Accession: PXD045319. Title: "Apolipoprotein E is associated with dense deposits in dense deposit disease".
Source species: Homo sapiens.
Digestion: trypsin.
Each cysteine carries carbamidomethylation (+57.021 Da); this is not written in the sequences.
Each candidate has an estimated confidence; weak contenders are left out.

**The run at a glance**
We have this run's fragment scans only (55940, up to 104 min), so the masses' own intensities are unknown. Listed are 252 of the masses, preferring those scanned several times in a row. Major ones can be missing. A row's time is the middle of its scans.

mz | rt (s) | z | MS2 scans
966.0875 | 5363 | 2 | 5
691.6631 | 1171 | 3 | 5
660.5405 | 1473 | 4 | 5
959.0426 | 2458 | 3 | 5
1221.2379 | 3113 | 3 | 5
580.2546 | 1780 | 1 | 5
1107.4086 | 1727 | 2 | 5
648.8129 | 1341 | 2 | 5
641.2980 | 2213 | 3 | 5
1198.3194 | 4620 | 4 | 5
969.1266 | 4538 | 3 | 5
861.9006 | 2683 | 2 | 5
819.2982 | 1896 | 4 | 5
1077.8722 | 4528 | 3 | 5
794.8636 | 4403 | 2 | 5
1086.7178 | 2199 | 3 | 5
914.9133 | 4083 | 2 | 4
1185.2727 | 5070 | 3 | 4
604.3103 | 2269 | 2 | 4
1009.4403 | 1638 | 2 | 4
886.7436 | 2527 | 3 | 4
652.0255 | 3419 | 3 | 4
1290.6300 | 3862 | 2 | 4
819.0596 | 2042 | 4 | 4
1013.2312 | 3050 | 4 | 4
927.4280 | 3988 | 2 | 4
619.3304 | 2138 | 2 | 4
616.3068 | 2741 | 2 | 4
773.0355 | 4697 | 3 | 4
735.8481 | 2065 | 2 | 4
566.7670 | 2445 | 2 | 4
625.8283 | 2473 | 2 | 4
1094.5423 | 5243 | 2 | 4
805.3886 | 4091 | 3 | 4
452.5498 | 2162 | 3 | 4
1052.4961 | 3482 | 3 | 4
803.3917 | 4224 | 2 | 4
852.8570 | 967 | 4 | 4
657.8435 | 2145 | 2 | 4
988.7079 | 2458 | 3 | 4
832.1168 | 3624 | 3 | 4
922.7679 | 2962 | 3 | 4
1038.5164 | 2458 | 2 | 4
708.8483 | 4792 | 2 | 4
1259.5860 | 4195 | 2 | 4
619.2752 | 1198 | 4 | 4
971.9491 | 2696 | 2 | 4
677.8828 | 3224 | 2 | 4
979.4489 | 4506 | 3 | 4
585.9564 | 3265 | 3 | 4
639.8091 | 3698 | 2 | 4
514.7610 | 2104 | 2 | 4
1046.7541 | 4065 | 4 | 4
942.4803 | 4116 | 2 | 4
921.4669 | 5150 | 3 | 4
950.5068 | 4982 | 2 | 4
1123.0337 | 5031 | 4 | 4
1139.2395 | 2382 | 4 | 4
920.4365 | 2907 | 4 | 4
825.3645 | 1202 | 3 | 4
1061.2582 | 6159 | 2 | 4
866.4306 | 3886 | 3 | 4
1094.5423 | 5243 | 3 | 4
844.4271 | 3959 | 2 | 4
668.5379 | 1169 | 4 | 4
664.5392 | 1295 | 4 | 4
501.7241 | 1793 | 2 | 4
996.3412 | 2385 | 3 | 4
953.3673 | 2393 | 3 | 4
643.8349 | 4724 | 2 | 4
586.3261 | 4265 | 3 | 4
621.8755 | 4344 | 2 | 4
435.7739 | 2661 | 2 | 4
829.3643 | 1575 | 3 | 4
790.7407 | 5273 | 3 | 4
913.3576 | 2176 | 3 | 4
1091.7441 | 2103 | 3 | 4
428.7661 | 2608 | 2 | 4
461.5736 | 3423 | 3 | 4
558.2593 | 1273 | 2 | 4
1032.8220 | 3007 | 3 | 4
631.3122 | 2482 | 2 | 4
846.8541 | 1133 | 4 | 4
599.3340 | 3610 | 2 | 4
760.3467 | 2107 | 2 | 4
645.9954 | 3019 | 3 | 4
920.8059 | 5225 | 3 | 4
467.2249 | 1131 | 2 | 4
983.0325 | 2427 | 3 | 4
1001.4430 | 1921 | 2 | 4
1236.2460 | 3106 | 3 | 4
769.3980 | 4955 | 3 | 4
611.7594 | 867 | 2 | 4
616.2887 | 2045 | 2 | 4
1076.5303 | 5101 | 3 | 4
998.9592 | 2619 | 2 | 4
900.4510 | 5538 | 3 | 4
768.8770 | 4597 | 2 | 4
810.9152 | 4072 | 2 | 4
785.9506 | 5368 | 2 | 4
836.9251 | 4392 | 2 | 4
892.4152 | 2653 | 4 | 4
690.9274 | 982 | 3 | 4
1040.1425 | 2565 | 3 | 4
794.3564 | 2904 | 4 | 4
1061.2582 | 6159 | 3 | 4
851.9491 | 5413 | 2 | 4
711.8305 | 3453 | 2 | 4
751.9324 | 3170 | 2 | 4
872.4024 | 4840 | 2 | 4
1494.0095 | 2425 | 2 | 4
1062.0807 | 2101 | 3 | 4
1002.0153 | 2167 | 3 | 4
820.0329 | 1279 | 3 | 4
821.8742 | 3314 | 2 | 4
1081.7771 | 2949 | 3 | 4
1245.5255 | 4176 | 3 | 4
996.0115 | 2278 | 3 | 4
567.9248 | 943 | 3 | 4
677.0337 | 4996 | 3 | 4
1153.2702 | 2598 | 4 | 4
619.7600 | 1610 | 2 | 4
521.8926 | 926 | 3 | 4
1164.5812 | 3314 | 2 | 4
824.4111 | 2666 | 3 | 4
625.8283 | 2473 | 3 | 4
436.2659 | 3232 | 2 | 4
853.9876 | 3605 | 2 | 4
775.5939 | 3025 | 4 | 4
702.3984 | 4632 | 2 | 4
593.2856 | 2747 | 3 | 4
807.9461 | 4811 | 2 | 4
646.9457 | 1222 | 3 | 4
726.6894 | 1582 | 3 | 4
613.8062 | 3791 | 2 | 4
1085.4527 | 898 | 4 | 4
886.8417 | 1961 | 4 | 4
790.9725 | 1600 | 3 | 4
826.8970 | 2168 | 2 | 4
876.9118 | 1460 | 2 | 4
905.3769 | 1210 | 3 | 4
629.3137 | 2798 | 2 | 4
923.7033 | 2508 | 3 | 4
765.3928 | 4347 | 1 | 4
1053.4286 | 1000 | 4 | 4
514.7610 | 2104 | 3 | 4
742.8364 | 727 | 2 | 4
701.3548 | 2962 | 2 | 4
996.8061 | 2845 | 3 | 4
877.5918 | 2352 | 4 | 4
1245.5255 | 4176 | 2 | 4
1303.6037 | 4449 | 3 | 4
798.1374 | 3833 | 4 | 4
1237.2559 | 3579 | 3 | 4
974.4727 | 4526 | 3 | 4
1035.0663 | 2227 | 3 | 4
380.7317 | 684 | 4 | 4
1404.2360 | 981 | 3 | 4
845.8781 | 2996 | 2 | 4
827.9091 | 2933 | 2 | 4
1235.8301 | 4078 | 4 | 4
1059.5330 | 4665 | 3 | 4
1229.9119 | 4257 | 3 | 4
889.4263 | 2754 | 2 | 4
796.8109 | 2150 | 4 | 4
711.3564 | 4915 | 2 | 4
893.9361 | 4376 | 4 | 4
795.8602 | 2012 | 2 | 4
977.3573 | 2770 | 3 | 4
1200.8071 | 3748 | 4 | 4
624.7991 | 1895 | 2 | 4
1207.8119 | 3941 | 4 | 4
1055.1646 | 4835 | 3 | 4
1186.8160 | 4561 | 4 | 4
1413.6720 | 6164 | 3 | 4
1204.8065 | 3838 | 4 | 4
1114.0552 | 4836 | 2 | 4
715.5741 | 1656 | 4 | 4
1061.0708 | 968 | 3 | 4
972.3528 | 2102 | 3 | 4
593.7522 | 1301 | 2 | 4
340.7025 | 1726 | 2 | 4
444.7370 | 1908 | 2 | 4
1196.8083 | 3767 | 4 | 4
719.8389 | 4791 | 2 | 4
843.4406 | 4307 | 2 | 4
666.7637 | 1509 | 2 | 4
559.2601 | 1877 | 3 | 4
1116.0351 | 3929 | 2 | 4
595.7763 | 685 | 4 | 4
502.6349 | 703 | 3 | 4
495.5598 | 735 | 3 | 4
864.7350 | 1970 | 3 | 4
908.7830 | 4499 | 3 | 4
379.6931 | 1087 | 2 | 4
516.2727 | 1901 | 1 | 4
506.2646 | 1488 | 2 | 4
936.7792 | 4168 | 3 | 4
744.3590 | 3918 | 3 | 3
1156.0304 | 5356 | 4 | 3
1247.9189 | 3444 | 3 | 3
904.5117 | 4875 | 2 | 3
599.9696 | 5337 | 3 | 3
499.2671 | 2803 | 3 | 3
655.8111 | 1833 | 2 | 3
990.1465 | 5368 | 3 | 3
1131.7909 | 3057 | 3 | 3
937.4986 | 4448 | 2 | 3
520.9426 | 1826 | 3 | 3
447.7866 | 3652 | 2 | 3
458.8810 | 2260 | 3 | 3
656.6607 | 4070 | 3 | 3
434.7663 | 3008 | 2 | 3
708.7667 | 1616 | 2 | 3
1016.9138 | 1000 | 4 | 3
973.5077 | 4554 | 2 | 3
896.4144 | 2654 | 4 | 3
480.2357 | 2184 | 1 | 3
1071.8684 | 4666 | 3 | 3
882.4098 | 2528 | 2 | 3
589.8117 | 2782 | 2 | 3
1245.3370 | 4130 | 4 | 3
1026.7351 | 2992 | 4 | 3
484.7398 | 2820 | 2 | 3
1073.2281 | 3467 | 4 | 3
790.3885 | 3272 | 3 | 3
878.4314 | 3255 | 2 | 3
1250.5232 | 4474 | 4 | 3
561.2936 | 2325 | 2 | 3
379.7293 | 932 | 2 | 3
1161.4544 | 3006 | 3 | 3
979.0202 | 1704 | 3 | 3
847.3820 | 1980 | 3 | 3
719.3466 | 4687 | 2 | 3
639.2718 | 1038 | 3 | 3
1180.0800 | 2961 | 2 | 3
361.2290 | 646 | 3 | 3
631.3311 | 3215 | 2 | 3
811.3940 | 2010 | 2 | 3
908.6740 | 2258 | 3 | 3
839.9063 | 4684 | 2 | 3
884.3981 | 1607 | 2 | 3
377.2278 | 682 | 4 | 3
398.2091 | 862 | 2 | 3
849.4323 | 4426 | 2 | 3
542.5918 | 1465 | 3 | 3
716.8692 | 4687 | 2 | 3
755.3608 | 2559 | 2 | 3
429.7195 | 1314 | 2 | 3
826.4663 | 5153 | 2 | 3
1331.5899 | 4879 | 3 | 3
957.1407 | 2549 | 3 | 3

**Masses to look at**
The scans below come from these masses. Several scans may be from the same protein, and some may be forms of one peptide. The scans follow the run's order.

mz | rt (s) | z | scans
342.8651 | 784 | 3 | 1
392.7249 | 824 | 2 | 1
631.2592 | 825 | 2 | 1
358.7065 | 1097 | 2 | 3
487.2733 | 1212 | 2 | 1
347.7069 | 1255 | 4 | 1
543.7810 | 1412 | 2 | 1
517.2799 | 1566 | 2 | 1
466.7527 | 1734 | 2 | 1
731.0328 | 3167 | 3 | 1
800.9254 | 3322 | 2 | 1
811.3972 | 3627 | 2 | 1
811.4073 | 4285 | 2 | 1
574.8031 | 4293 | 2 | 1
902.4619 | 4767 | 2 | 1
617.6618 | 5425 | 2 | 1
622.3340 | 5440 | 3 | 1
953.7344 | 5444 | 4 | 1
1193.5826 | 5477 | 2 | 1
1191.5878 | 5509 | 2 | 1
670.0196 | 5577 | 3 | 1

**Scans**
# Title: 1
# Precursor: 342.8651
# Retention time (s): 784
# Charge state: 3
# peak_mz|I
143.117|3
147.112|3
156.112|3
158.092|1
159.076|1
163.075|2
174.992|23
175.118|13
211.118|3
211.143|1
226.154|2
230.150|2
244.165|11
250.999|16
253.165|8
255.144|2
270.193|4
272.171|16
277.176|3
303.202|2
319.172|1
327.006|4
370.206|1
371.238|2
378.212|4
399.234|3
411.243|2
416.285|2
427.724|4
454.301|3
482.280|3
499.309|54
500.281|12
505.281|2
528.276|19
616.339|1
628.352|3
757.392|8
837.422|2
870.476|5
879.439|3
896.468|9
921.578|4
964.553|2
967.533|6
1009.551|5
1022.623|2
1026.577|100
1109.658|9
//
Labelled peaks: {"158.092": "y1-17", "175.118": "y1", "253.165": "b2-17", "255.144": "y2-17", "270.193": "b2", "272.171": "y2", "371.238": "a3", "378.212": "b6(2+)", "399.234": "b3", "411.243": "y3-17", "482.280": "y4-17", "499.309": "y4", "500.281": "a4", "528.276": "b4", "628.352": "y5", "757.392": "y6", "896.468": "y7-17", "1026.577": "precursor"}
Potential peptides:
1. LREEARPR (confidence 99%)
Source protein: LEM domain-containing protein 2 (LEMD2, Q8NC56)

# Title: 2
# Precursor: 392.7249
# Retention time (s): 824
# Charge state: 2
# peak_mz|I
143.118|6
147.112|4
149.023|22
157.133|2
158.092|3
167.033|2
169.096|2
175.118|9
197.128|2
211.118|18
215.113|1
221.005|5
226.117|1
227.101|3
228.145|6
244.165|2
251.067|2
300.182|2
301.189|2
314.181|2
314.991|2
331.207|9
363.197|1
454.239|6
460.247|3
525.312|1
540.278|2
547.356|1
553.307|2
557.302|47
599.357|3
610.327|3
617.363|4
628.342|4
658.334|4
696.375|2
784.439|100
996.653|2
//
Labelled peaks: {"158.092": "y1-17", "175.118": "y1", "211.118": "b2-17", "215.113": "y2-17", "228.145": "b2", "314.181": "y3-17", "331.207": "y3", "454.239": "b4", "460.247": "y4", "525.312": "a5", "540.278": "y5-17", "553.307": "b5", "557.302": "y5", "610.327": "b6", "696.375": "y6-17", "784.439": "precursor"}
Potential peptides:
1. ARPEVGR (confidence 99%)
Source protein: LEM domain-containing protein 2 (LEMD2, Q8NC56)

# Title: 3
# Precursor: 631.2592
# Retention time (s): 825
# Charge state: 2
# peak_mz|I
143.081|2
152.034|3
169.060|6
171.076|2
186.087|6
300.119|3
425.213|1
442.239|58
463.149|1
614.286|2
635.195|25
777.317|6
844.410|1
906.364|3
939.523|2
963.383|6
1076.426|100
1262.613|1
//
Labelled peaks: {"143.081": "internal P(ox)G-28", "169.060": "b2-17", "171.076": "internal P(ox)G", "186.087": "b2", "300.119": "internal P(ox)GE", "777.317": "y7", "906.364": "y8", "963.383": "y9", "1076.426": "y10"}
Potential peptides:
1. GQP(ox)GEM(ox)GDP(ox)GP(ox)R (confidence 40%)
Source protein: Collagen alpha-4(IV) chain (COL4A4, P53420), if the peptide is right

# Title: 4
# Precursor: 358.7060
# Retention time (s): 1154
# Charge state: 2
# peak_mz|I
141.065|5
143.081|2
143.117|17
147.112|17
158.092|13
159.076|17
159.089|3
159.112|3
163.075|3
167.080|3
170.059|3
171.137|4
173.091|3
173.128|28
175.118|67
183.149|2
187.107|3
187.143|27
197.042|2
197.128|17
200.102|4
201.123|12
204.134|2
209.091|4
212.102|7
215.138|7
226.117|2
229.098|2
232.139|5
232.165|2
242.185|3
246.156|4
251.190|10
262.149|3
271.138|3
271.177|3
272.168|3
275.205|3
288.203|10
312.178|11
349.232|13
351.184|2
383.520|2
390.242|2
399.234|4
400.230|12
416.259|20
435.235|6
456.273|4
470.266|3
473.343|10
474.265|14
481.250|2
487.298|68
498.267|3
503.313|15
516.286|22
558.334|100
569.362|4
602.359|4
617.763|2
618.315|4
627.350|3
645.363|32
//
Labelled peaks: {"141.065": "b2-18", "143.081": "internal AA", "158.092": "y1-17", "159.076": "b2", "175.118": "y1", "200.102": "internal AQ", "212.102": "b3-18", "271.138": "internal AAQ", "271.177": "y2-17", "288.203": "y2", "399.234": "y3-17", "416.259": "y3", "470.266": "y4-17", "487.298": "y4", "558.334": "y5", "627.350": "y6-18", "645.363": "y6"}
Potential peptides:
1. ASAAQLR (confidence 99%)
Source protein: NEDD8-conjugating enzyme Ubc12 (UBE2M, P61081)

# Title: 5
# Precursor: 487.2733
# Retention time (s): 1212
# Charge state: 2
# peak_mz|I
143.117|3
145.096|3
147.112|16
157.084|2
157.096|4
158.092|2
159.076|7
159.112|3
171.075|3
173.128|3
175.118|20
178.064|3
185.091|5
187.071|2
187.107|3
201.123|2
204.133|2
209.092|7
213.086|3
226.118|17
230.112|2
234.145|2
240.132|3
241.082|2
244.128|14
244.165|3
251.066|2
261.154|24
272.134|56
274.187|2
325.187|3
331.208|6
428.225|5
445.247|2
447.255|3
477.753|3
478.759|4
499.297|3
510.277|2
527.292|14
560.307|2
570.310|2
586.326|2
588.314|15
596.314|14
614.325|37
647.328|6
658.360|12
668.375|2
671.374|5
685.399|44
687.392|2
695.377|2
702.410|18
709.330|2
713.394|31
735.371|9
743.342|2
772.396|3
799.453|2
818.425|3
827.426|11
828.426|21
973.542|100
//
Labelled peaks: {"147.112": "y1", "157.096": "internal GV", "159.112": "internal VS-28", "187.107": "internal VS", "244.128": "y2-17", "261.154": "y2", "272.134": "b2", "428.225": "b4", "447.255": "y4", "478.759": "precursor-17(2+)", "499.297": "a5", "527.292": "b5", "586.326": "a6", "596.314": "b6-18", "614.325": "b6", "685.399": "a7", "695.377": "b7-18", "702.410": "y7", "713.394": "b7", "827.426": "b8", "973.542": "precursor"}
Potential peptides:
1. RDGVVSVNK (confidence 99%)
Source protein: Nidogen-2 (NID2, Q14112)

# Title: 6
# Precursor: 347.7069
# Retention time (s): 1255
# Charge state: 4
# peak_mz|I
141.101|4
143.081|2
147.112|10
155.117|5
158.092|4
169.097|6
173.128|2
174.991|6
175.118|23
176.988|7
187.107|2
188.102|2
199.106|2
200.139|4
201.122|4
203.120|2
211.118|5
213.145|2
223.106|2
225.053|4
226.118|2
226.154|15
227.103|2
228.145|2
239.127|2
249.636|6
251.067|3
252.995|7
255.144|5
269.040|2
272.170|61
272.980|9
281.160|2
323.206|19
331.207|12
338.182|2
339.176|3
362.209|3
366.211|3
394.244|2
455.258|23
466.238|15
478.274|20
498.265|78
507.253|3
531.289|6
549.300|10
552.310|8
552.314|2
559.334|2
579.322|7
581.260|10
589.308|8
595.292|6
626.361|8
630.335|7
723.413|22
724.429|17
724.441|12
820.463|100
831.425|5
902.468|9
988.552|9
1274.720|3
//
Labelled peaks: {"141.101": "internal PA-28", "158.092": "y1-17", "169.097": "internal PA", "173.128": "a2", "175.118": "y1", "199.106": "internal PE-28", "200.139": "internal AK", "201.122": "b2", "226.154": "internal KP", "227.103": "internal PE", "249.636": "y4(2+)", "255.144": "y2-17", "272.170": "y2", "323.206": "internal PPK", "362.209": "y6(2+)", "394.244": "internal KPAP", "498.265": "y4", "549.300": "internal PPKPE", "626.361": "y5", "723.413": "y6", "820.463": "y7", "988.552": "y9", "1274.720": "y12"}
Potential peptides:
1. LSAKPAPPKPEPR (confidence 99%)
Source protein: High mobility group nucleosome-binding domain-containing protein 4 (HMGN4, O00479)

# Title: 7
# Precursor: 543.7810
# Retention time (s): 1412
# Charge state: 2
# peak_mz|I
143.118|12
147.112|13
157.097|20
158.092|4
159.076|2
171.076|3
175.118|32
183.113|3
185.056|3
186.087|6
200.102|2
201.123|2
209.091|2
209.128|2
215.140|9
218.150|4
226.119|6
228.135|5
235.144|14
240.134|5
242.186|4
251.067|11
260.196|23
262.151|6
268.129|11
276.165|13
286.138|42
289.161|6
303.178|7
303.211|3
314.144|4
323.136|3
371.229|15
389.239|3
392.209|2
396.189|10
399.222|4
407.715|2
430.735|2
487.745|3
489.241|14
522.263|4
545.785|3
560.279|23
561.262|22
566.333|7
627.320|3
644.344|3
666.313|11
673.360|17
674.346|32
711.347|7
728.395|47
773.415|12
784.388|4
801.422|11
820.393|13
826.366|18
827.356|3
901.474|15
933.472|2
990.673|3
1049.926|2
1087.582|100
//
Labelled peaks: {"158.092": "a2", "175.118": "y1", "186.087": "b2", "303.178": "y2", "314.144": "b3", "396.189": "b4-17", "561.262": "y4", "674.346": "y5", "773.415": "y6", "784.388": "b7", "901.474": "y7"}
Potential peptides:
1. GQQVIEEQR (confidence 99%)
Source protein: Pleckstrin homology-like domain family B member 1 (PHLDB1, Q86UU1)

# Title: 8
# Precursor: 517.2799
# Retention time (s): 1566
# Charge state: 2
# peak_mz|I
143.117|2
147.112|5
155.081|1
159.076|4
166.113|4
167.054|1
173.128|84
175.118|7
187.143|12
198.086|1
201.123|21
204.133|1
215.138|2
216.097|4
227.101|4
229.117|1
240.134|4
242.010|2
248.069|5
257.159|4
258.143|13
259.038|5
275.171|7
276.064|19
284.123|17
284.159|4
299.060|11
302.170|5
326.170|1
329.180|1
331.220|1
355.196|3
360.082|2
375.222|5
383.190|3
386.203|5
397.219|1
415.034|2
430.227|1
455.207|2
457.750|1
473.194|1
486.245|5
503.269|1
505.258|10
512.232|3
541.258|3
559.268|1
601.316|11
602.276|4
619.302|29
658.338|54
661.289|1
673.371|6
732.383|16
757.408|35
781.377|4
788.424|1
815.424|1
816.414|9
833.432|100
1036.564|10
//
Labelled peaks: {"147.112": "y1", "173.128": "a2", "187.143": "internal TI-28", "198.086": "internal NT-18", "201.123": "b2", "215.138": "internal TI", "216.097": "internal NT", "257.159": "y2-18", "258.143": "y2-17", "275.171": "y2", "284.159": "b3-18", "302.170": "b3", "329.180": "internal TIN", "386.203": "y3-18", "430.227": "internal TINT", "457.750": "y8-18(2+)", "473.194": "internal NTEQ", "505.258": "y4", "602.276": "y5-17", "619.302": "y5", "732.383": "y6", "815.424": "y7-18", "816.414": "y7-17", "833.432": "y7"}
Potential peptides:
1. TVTINTEQK (confidence 99%)
Source protein: Myosin light chain kinase, smooth muscle (MYLK, Q15746)

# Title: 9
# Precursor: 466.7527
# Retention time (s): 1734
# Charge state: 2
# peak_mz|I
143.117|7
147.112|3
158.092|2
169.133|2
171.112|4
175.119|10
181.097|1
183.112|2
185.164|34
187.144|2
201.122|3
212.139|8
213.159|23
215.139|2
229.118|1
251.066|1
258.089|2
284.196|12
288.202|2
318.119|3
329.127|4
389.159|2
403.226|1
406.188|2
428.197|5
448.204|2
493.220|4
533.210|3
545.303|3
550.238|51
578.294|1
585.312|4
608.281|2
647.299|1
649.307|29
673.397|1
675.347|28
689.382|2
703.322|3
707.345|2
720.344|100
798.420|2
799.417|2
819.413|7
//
Labelled peaks: {"143.117": "internal VA-28", "158.092": "y1-17", "171.112": "internal VA", "175.119": "y1", "185.164": "a2", "213.159": "b2", "284.196": "b3", "318.119": "y2-17", "389.159": "y3-17", "406.188": "y3", "493.220": "y4", "533.210": "y5-17", "550.238": "y5", "649.307": "y6", "703.322": "y7-17", "720.344": "y7", "819.413": "y8"}
Potential peptides:
1. LVAVGSACR (confidence 99%)
Source protein: Complement component C8 gamma chain (C8G, P07360)

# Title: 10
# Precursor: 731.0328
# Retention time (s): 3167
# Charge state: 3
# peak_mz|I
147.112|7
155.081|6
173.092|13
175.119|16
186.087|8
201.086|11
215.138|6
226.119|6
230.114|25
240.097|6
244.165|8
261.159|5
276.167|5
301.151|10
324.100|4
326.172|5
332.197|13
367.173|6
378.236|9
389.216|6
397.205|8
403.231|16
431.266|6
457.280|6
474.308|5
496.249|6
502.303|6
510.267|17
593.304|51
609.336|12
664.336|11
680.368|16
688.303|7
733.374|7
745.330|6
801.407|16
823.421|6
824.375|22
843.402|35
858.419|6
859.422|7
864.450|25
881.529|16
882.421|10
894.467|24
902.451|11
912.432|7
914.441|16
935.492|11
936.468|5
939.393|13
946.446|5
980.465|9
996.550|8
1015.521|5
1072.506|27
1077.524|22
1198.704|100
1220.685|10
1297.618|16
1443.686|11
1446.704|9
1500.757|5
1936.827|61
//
Labelled peaks: {"173.092": "a2", "175.119": "y1", "201.086": "b2", "230.114": "internal GTA", "510.267": "y4", "609.336": "y5", "664.336": "y19(3+)", "680.368": "y6", "823.421": "b8", "843.402": "y7", "894.467": "b9", "914.441": "y8", "1072.506": "y10", "1297.618": "y12"}
Potential peptides:
1. AEATTLHVAPQGTAM(diox)AVSTFR (confidence 90%)
Source protein: Complement component C8 gamma chain (C8G, P07360)

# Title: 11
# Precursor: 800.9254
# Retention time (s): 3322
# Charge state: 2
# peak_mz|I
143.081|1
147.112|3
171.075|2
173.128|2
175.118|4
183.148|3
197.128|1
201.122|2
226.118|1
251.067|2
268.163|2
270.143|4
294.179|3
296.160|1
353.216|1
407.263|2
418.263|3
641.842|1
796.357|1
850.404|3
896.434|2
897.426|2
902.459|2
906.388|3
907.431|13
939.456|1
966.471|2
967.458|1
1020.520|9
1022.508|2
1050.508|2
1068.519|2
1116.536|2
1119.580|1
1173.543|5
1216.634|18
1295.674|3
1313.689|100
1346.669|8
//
Labelled peaks: {"147.112": "y1", "173.128": "internal SL-28", "197.128": "internal PV", "201.122": "internal SL", "270.143": "b3-18", "294.179": "internal PPV", "407.263": "internal LPPV", "418.263": "y4", "850.404": "y8", "907.431": "y9", "1020.520": "y10", "1119.580": "y11", "1216.634": "y12", "1295.674": "y13-18", "1313.689": "y13"}
Potential peptides:
1. SSLPPVLGTESDATVK (confidence 99%)
Source protein: Myosin light chain kinase, smooth muscle (MYLK, Q15746)

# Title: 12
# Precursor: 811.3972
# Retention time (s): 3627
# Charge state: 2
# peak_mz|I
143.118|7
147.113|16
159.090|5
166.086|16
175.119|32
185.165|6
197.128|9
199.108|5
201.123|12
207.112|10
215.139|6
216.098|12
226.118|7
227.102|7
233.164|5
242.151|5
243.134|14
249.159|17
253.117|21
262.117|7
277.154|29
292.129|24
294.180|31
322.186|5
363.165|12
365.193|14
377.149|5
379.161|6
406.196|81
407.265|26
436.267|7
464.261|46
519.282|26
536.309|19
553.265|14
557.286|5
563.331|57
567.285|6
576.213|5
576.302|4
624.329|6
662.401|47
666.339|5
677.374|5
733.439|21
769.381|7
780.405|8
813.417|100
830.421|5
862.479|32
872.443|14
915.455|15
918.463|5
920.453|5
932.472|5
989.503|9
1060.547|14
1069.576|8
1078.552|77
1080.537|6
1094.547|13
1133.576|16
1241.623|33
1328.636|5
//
Labelled peaks: {"166.086": "y1", "253.117": "y2", "363.165": "y3-18", "365.193": "b4", "379.161": "internal YQS", "436.267": "a5", "464.261": "b5", "563.331": "b6", "662.401": "b7", "733.439": "b8", "862.479": "b9", "1060.547": "b11-18", "1078.552": "b11", "1241.623": "b12"}
Potential peptides:
1. GAVHVVVAETDYQSF (confidence 99%)
Source protein: Complement component C8 gamma chain (C8G, P07360)

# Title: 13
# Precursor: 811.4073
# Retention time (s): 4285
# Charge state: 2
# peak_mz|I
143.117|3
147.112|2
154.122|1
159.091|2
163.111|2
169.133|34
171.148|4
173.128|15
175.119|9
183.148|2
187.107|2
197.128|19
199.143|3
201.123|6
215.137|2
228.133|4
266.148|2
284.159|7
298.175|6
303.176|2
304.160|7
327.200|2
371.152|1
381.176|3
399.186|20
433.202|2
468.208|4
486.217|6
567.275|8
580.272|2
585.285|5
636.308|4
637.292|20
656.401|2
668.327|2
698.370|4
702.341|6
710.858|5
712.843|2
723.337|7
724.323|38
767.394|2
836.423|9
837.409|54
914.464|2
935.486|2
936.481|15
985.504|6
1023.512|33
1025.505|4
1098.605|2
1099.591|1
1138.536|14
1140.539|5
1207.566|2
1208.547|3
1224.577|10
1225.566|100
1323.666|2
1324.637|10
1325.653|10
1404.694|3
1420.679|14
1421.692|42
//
Labelled peaks: {"169.133": "internal PV-28", "173.128": "a2", "175.119": "y1", "187.107": "internal VS", "197.128": "internal PV", "201.123": "b2", "266.148": "internal PVS-18", "284.159": "internal PVS", "298.175": "b3", "304.160": "y2", "399.186": "internal PVSD", "433.202": "y3", "486.217": "internal PVSDS", "580.272": "y4", "585.285": "internal PVSDSV", "637.292": "y5", "668.327": "b7-18", "702.341": "y13-18(2+)", "724.323": "y6", "767.394": "b8-18", "837.409": "y7", "936.481": "y8", "1023.512": "y9", "1138.536": "y10", "1207.566": "y11-18", "1208.547": "y11-17", "1225.566": "y11", "1324.637": "y12", "1421.692": "y13"}
Potential peptides:
1. SLPVSDSVLSGFEQ(deam)R (confidence 98%)
Source protein: Complement component C8 gamma chain (C8G, P07360)

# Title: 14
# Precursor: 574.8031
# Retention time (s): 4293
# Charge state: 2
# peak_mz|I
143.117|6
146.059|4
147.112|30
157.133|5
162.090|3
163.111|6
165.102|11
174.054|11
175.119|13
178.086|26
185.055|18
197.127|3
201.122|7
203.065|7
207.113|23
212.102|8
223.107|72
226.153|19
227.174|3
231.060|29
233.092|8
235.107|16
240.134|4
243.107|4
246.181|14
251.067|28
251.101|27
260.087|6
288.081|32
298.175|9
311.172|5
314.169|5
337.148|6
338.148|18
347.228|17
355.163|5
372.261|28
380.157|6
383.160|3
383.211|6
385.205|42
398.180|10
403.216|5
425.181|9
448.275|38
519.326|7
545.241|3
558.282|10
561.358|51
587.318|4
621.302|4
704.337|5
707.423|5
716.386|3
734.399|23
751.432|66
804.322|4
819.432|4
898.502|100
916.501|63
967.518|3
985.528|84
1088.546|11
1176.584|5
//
Labelled peaks: {"147.112": "y1", "201.122": "internal TV", "207.113": "internal SF-28", "223.107": "a2", "233.092": "b2-18", "235.107": "internal SF", "246.181": "y2", "251.101": "b2", "338.148": "internal FW(kyn)", "347.228": "y3", "380.157": "b3-18", "425.181": "internal SFW(kyn)", "448.275": "y4", "561.358": "y5", "734.399": "y6-17", "751.432": "y6", "898.502": "y7", "967.518": "y8-18", "985.528": "y8"}
Potential peptides:
1. YSFW(kyn)LTTVK (confidence 90%)
Source protein: Collagen alpha-4(IV) chain (COL4A4, P53420)

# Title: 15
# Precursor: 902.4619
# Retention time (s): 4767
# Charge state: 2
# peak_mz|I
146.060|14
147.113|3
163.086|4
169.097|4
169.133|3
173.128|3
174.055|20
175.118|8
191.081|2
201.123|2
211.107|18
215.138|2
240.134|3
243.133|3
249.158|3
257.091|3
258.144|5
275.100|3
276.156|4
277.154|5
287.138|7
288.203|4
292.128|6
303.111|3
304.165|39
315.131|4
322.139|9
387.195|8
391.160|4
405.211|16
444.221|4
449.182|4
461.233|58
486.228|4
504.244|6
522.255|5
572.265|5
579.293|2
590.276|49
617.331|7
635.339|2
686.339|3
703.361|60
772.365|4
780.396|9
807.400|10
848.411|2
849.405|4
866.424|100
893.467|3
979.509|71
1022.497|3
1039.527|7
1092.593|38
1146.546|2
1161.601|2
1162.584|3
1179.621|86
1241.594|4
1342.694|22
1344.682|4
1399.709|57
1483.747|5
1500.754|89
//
Labelled peaks: {"147.113": "y1", "173.128": "internal SL-28", "201.123": "internal SL", "215.138": "internal LE-28", "243.133": "internal LE", "249.158": "internal LY-28", "258.144": "y2-18", "276.156": "y2", "277.154": "internal LY", "292.128": "internal W(kyn)T", "304.165": "b2", "315.131": "internal EGQ", "322.139": "internal TGY", "405.211": "b3", "444.221": "b4-18", "461.233": "y4", "572.265": "y5-18", "590.276": "y5", "686.339": "y6-17", "703.361": "y6", "807.400": "b7-18", "848.411": "y7-18", "849.405": "y7-17", "866.424": "y7", "979.509": "y8", "1092.593": "y9", "1179.621": "y10", "1342.694": "y11", "1399.709": "y12", "1500.754": "y13"}
Potential peptides:
1. LW(kyn)TGYSLLYLEGQEK (confidence 85%)
Source protein: Collagen alpha-4(IV) chain (COL4A4, P53420)

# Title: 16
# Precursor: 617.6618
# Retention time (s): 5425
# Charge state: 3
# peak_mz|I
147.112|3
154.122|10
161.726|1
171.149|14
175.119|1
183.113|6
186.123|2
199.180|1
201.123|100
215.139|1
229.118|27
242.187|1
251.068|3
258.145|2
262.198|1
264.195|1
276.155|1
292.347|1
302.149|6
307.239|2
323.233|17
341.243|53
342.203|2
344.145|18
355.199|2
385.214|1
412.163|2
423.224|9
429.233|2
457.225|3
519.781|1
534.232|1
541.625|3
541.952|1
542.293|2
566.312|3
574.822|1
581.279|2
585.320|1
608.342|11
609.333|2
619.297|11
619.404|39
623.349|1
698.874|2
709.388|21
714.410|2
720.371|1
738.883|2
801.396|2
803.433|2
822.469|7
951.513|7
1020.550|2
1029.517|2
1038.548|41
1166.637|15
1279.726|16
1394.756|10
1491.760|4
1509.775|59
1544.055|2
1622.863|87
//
Labelled peaks: {"147.112": "y1", "186.123": "internal GK", "201.123": "a2", "215.139": "internal LT", "229.118": "b2", "242.187": "internal LK", "258.145": "y2-18", "276.155": "y2", "342.203": "b3", "344.145": "internal LDD", "355.199": "y6(2+)", "423.224": "y3", "429.233": "a4", "457.225": "b4", "519.781": "y9(2+)", "541.625": "y14(3+)", "574.822": "y10-18(2+)", "608.342": "y5", "709.388": "y6", "803.433": "y14-17(2+)", "822.469": "y7", "951.513": "y8", "1020.550": "y9-18", "1029.517": "b9", "1038.548": "y9", "1166.637": "y10", "1279.726": "y11", "1394.756": "y12", "1491.760": "y13-18", "1509.775": "y13", "1622.863": "y14"}
Potential peptides:
1. DLLDDLKSELTGKFEK (confidence 99%)
Source protein: Annexin A5 (ANXA5, P08758)

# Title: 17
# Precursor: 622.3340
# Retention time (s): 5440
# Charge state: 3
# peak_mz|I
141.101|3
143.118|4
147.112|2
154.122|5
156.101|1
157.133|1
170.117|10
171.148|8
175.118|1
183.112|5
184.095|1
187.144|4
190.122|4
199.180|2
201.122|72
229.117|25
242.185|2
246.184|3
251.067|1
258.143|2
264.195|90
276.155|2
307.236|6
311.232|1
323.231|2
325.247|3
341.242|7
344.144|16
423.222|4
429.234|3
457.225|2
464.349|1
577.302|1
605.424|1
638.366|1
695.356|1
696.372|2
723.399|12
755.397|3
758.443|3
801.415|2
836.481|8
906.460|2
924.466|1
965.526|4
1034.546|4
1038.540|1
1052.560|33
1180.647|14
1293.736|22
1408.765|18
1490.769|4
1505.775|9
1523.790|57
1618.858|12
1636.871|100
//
Against scan 16, this peptide measures about 14.02 Da heavier. The peaks in common include scan 16's b2, b4, y1, y2 and y3. Moved by the same mass: scan 16's y6 to 723.399, y7 to 836.481, y8 to 965.526, y9 to 1052.560, y10 to 1180.647.
Labelled peaks: {"147.112": "y1", "201.122": "a2", "229.117": "b2", "242.185": "internal LK", "258.143": "y2-18", "276.155": "y2", "344.144": "internal LDD", "423.222": "y3", "429.234": "a4", "457.225": "b4", "638.366": "y11-18(2+)", "696.372": "y12-17(2+)", "723.399": "y6", "836.481": "y7", "965.526": "y8", "1034.546": "y9-18", "1052.560": "y9", "1180.647": "y10", "1293.736": "y11", "1408.765": "y12", "1505.775": "y13-18", "1523.790": "y13", "1618.858": "y14-18", "1636.871": "y14"}
Potential peptides:
1. DLLDDLKSELTGK(me)FEK (confidence 85%)
Source protein: Annexin A5 (ANXA5, P08758)

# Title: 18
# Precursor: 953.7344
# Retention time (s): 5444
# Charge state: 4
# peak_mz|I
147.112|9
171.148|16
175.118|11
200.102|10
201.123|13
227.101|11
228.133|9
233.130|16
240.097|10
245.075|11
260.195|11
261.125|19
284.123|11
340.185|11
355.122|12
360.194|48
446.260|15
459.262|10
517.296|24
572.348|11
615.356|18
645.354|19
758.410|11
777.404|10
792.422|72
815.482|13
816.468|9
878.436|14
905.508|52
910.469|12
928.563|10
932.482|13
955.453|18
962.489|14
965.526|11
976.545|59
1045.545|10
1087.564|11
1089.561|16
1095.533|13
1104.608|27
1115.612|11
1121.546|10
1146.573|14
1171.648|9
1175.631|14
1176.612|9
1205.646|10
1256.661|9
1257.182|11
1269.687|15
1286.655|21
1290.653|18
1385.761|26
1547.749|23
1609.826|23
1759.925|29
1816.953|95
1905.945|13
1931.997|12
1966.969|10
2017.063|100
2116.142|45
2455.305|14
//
Labelled peaks: {"147.112": "y1", "200.102": "internal QA", "228.133": "internal QV", "233.130": "a2", "245.075": "internal DE", "260.195": "y2", "261.125": "b2", "284.123": "internal PDA", "360.194": "b3", "446.260": "y4", "459.262": "b4", "517.296": "y5", "572.348": "b5", "645.354": "y6", "792.422": "y7", "905.508": "y8", "910.469": "b17-18(2+)", "976.545": "y9", "1087.564": "y10-17", "1104.608": "y10", "1121.546": "y21-18(2+)", "1175.631": "y11", "1269.687": "b11", "1290.653": "y12", "1547.749": "y14", "1609.826": "b15", "1966.969": "b18"}
Potential peptides:
1. M(ox)LVVLLQANRDPDAGIDEAQVEQDAQALFQAGELK (confidence 99%)
Source protein: Annexin A5 (ANXA5, P08758)

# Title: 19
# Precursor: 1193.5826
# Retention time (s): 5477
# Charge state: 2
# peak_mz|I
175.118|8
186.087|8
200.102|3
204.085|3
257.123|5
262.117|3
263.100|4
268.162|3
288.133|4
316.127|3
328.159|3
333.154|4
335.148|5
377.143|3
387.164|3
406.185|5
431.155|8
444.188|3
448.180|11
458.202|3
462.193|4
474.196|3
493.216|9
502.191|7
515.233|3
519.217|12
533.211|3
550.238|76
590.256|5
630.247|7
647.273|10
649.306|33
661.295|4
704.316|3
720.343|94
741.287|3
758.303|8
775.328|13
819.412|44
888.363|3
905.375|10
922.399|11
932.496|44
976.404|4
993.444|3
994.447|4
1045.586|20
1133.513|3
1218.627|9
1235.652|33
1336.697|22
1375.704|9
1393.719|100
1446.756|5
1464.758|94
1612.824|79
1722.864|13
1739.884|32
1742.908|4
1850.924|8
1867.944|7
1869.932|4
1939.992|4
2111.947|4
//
Against scan 9, this peptide measures about 1453.66 Da heavier. Recurring here: that scan's y1, y3, y4, y5, y6, y7 and y8.
Labelled peaks: {"175.118": "y1", "186.087": "b2", "200.102": "internal AQ", "257.123": "internal QQ", "262.117": "internal NF", "263.100": "internal FD", "316.127": "b3-17", "328.159": "internal AQQ", "333.154": "b3", "335.148": "y2", "377.143": "internal NFD", "406.185": "y3", "431.155": "b4-17", "448.180": "b4", "462.193": "internal FDAQ", "493.216": "y4", "502.191": "b5-17", "519.217": "b5", "533.211": "y5-17", "550.238": "y5", "630.247": "b6-17", "647.273": "b6", "649.306": "y6", "720.343": "y7", "758.303": "b7-17", "775.328": "b7", "819.412": "y8", "905.375": "b8-17", "922.399": "b8", "932.496": "y9", "976.404": "b9-17", "993.444": "b9", "1045.586": "y10", "1218.627": "y11-17", "1235.652": "y11", "1336.697": "y12", "1375.704": "y13-18", "1393.719": "y13", "1446.756": "y14-18", "1464.758": "y14", "1722.864": "y16-17", "1739.884": "y16", "1850.924": "y17-17", "1867.944": "y17"}
Potential peptides:
1. ANFDAQQFAGTW(kyn)LLVAVGSACR (confidence 90%)
Source protein: Complement component C8 gamma chain (C8G, P07360)

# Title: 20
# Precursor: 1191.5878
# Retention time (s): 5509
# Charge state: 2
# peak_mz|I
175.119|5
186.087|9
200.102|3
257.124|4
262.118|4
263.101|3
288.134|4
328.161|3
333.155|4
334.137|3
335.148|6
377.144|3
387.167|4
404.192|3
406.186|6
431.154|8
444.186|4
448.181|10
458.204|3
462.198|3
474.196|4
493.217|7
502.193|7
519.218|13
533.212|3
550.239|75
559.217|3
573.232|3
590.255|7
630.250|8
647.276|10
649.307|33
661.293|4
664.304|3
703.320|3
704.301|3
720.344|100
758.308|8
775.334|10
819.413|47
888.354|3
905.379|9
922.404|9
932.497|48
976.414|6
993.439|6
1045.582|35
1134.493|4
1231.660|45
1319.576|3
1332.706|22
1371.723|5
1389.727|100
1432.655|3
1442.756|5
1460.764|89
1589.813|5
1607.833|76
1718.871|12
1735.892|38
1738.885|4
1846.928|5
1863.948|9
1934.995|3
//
Against scan 19, this peptide measures about 3.99 Da lighter. The peaks in common include scan 19's y3, y4, y5, y6, y7, y8, y9 and y10. Moved by the same mass: scan 19's y11 to 1231.660, y12 to 1332.706, y13 to 1389.727, y14 to 1460.764, y16 to 1735.892.
Labelled peaks: {"175.119": "y1", "186.087": "b2", "200.102": "internal AQ", "257.124": "internal QQ", "262.118": "internal NF", "263.101": "internal FD", "288.134": "internal TW", "328.161": "internal AQQ", "333.155": "b3", "334.137": "internal FDA", "335.148": "y2", "377.144": "internal NFD", "404.192": "internal QQF", "406.186": "y3", "431.154": "b4-17", "448.181": "b4", "462.198": "internal FDAQ", "493.217": "y4", "502.193": "b5-17", "519.218": "b5", "533.212": "y5-17", "550.239": "y5", "630.250": "b6-17", "647.276": "b6", "649.307": "y6", "703.320": "y7-17", "720.344": "y7", "758.308": "b7-17", "775.334": "b7", "819.413": "y8", "905.379": "b8-17", "922.404": "b8", "932.497": "y9", "976.414": "b9-17", "993.439": "b9", "1045.582": "y10", "1231.660": "y11", "1319.576": "b12-18", "1332.706": "y12", "1371.723": "y13-18", "1389.727": "y13", "1432.655": "b13-18", "1442.756": "y14-18", "1460.764": "y14", "1589.813": "y15-18", "1607.833": "y15", "1718.871": "y16-17", "1735.892": "y16", "1846.928": "y17-17", "1863.948": "y17", "1934.995": "y18"}
Potential peptides:
1. ANFDAQQFAGTWLLVAVGSACR (confidence 99%)
Source protein: Complement component C8 gamma chain (C8G, P07360)

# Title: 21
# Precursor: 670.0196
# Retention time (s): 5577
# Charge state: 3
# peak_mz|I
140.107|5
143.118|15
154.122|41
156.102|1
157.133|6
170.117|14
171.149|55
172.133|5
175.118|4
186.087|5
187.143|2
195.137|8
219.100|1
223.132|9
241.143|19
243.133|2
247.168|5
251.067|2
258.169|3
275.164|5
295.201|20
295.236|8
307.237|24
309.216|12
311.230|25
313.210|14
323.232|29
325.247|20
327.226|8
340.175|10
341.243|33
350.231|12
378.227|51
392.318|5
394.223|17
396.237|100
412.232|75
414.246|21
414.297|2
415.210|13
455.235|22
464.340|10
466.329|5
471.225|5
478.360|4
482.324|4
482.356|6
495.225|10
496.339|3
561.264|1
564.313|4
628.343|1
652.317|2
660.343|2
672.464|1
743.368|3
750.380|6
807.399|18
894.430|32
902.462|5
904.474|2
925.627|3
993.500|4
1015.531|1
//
Labelled peaks: {"175.118": "y1", "186.087": "b2", "561.264": "b5", "564.313": "y4", "660.343": "b6", "750.380": "y6", "807.399": "y7", "894.430": "y8", "902.462": "b8", "993.500": "y9"}
Potential peptides:
1. ANIVM(diox)VLEIVSGGELFER (confidence 40%)
Source protein: Myosin light chain kinase, smooth muscle (MYLK, Q15746), if the peptide is right

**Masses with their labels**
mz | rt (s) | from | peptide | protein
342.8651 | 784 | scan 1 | LREEARPR | LEMD2
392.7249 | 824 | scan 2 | ARPEVGR | LEMD2
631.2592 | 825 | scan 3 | GQP(ox)GEM(ox)GDP(ox)GP(ox)R (only a guess) | COL4A4, if the peptide is right
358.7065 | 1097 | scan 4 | ASAAQLR | UBE2M
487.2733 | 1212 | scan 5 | RDGVVSVNK | NID2
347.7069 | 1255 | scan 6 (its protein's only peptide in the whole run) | LSAKPAPPKPEPR | HMGN4 (rests on one peptide)
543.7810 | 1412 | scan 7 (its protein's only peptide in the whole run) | GQQVIEEQR | PHLDB1 (rests on one peptide)
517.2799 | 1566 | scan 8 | TVTINTEQK | MYLK
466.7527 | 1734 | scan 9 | LVAVGSACR | C8G
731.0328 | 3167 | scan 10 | AEATTLHVAPQGTAM(diox)AVSTFR | C8G
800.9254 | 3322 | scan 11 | SSLPPVLGTESDATVK | MYLK
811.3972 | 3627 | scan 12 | GAVHVVVAETDYQSF | C8G
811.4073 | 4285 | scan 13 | SLPVSDSVLSGFEQ(deam)R | C8G
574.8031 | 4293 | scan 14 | YSFW(kyn)LTTVK | COL4A4
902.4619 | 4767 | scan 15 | LW(kyn)TGYSLLYLEGQEK | COL4A4
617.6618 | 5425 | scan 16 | DLLDDLKSELTGKFEK | ANXA5
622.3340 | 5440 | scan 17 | DLLDDLKSELTGK(me)FEK | ANXA5
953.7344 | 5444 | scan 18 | M(ox)LVVLLQANRDPDAGIDEAQVEQDAQALFQAGELK | ANXA5
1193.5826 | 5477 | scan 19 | ANFDAQQFAGTW(kyn)LLVAVGSACR | C8G
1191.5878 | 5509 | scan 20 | ANFDAQQFAGTWLLVAVGSACR | C8G
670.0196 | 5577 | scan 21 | ANIVM(diox)VLEIVSGGELFER (only a guess) | MYLK, if the peptide is right

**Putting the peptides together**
- Scans 1 and 2: 2 peptides of LEM domain-containing protein 2 (LEMD2, Q8NC56). These scans cover residues 50-57 and 198-204 of its 503 residues.
- Scans 8 and 11: 2 peptides of Myosin light chain kinase, smooth muscle (MYLK, Q15746). These scans cover residues 1208-1223 and 1451-1459 of its 1914 residues. Scan 21 may belong here too.
- Scans 9, 10, 12, 13, 19 and 20: 5 peptides of Complement component C8 gamma chain (C8G, P07360). These scans cover residues 40-61, 70-90, 121-135 and 154-168 of its 202 residues.
- Scans 14 and 15: 2 peptides of Collagen alpha-4(IV) chain (COL4A4, P53420). These scans cover residues 1487-1501 and 1648-1656 of its 1690 residues. Scan 3 may belong here too.
- Scans 16, 17 and 18: 2 peptides of Annexin A5 (ANXA5, P08758). These scans cover residues 64-79 and 152-186 of its 320 residues.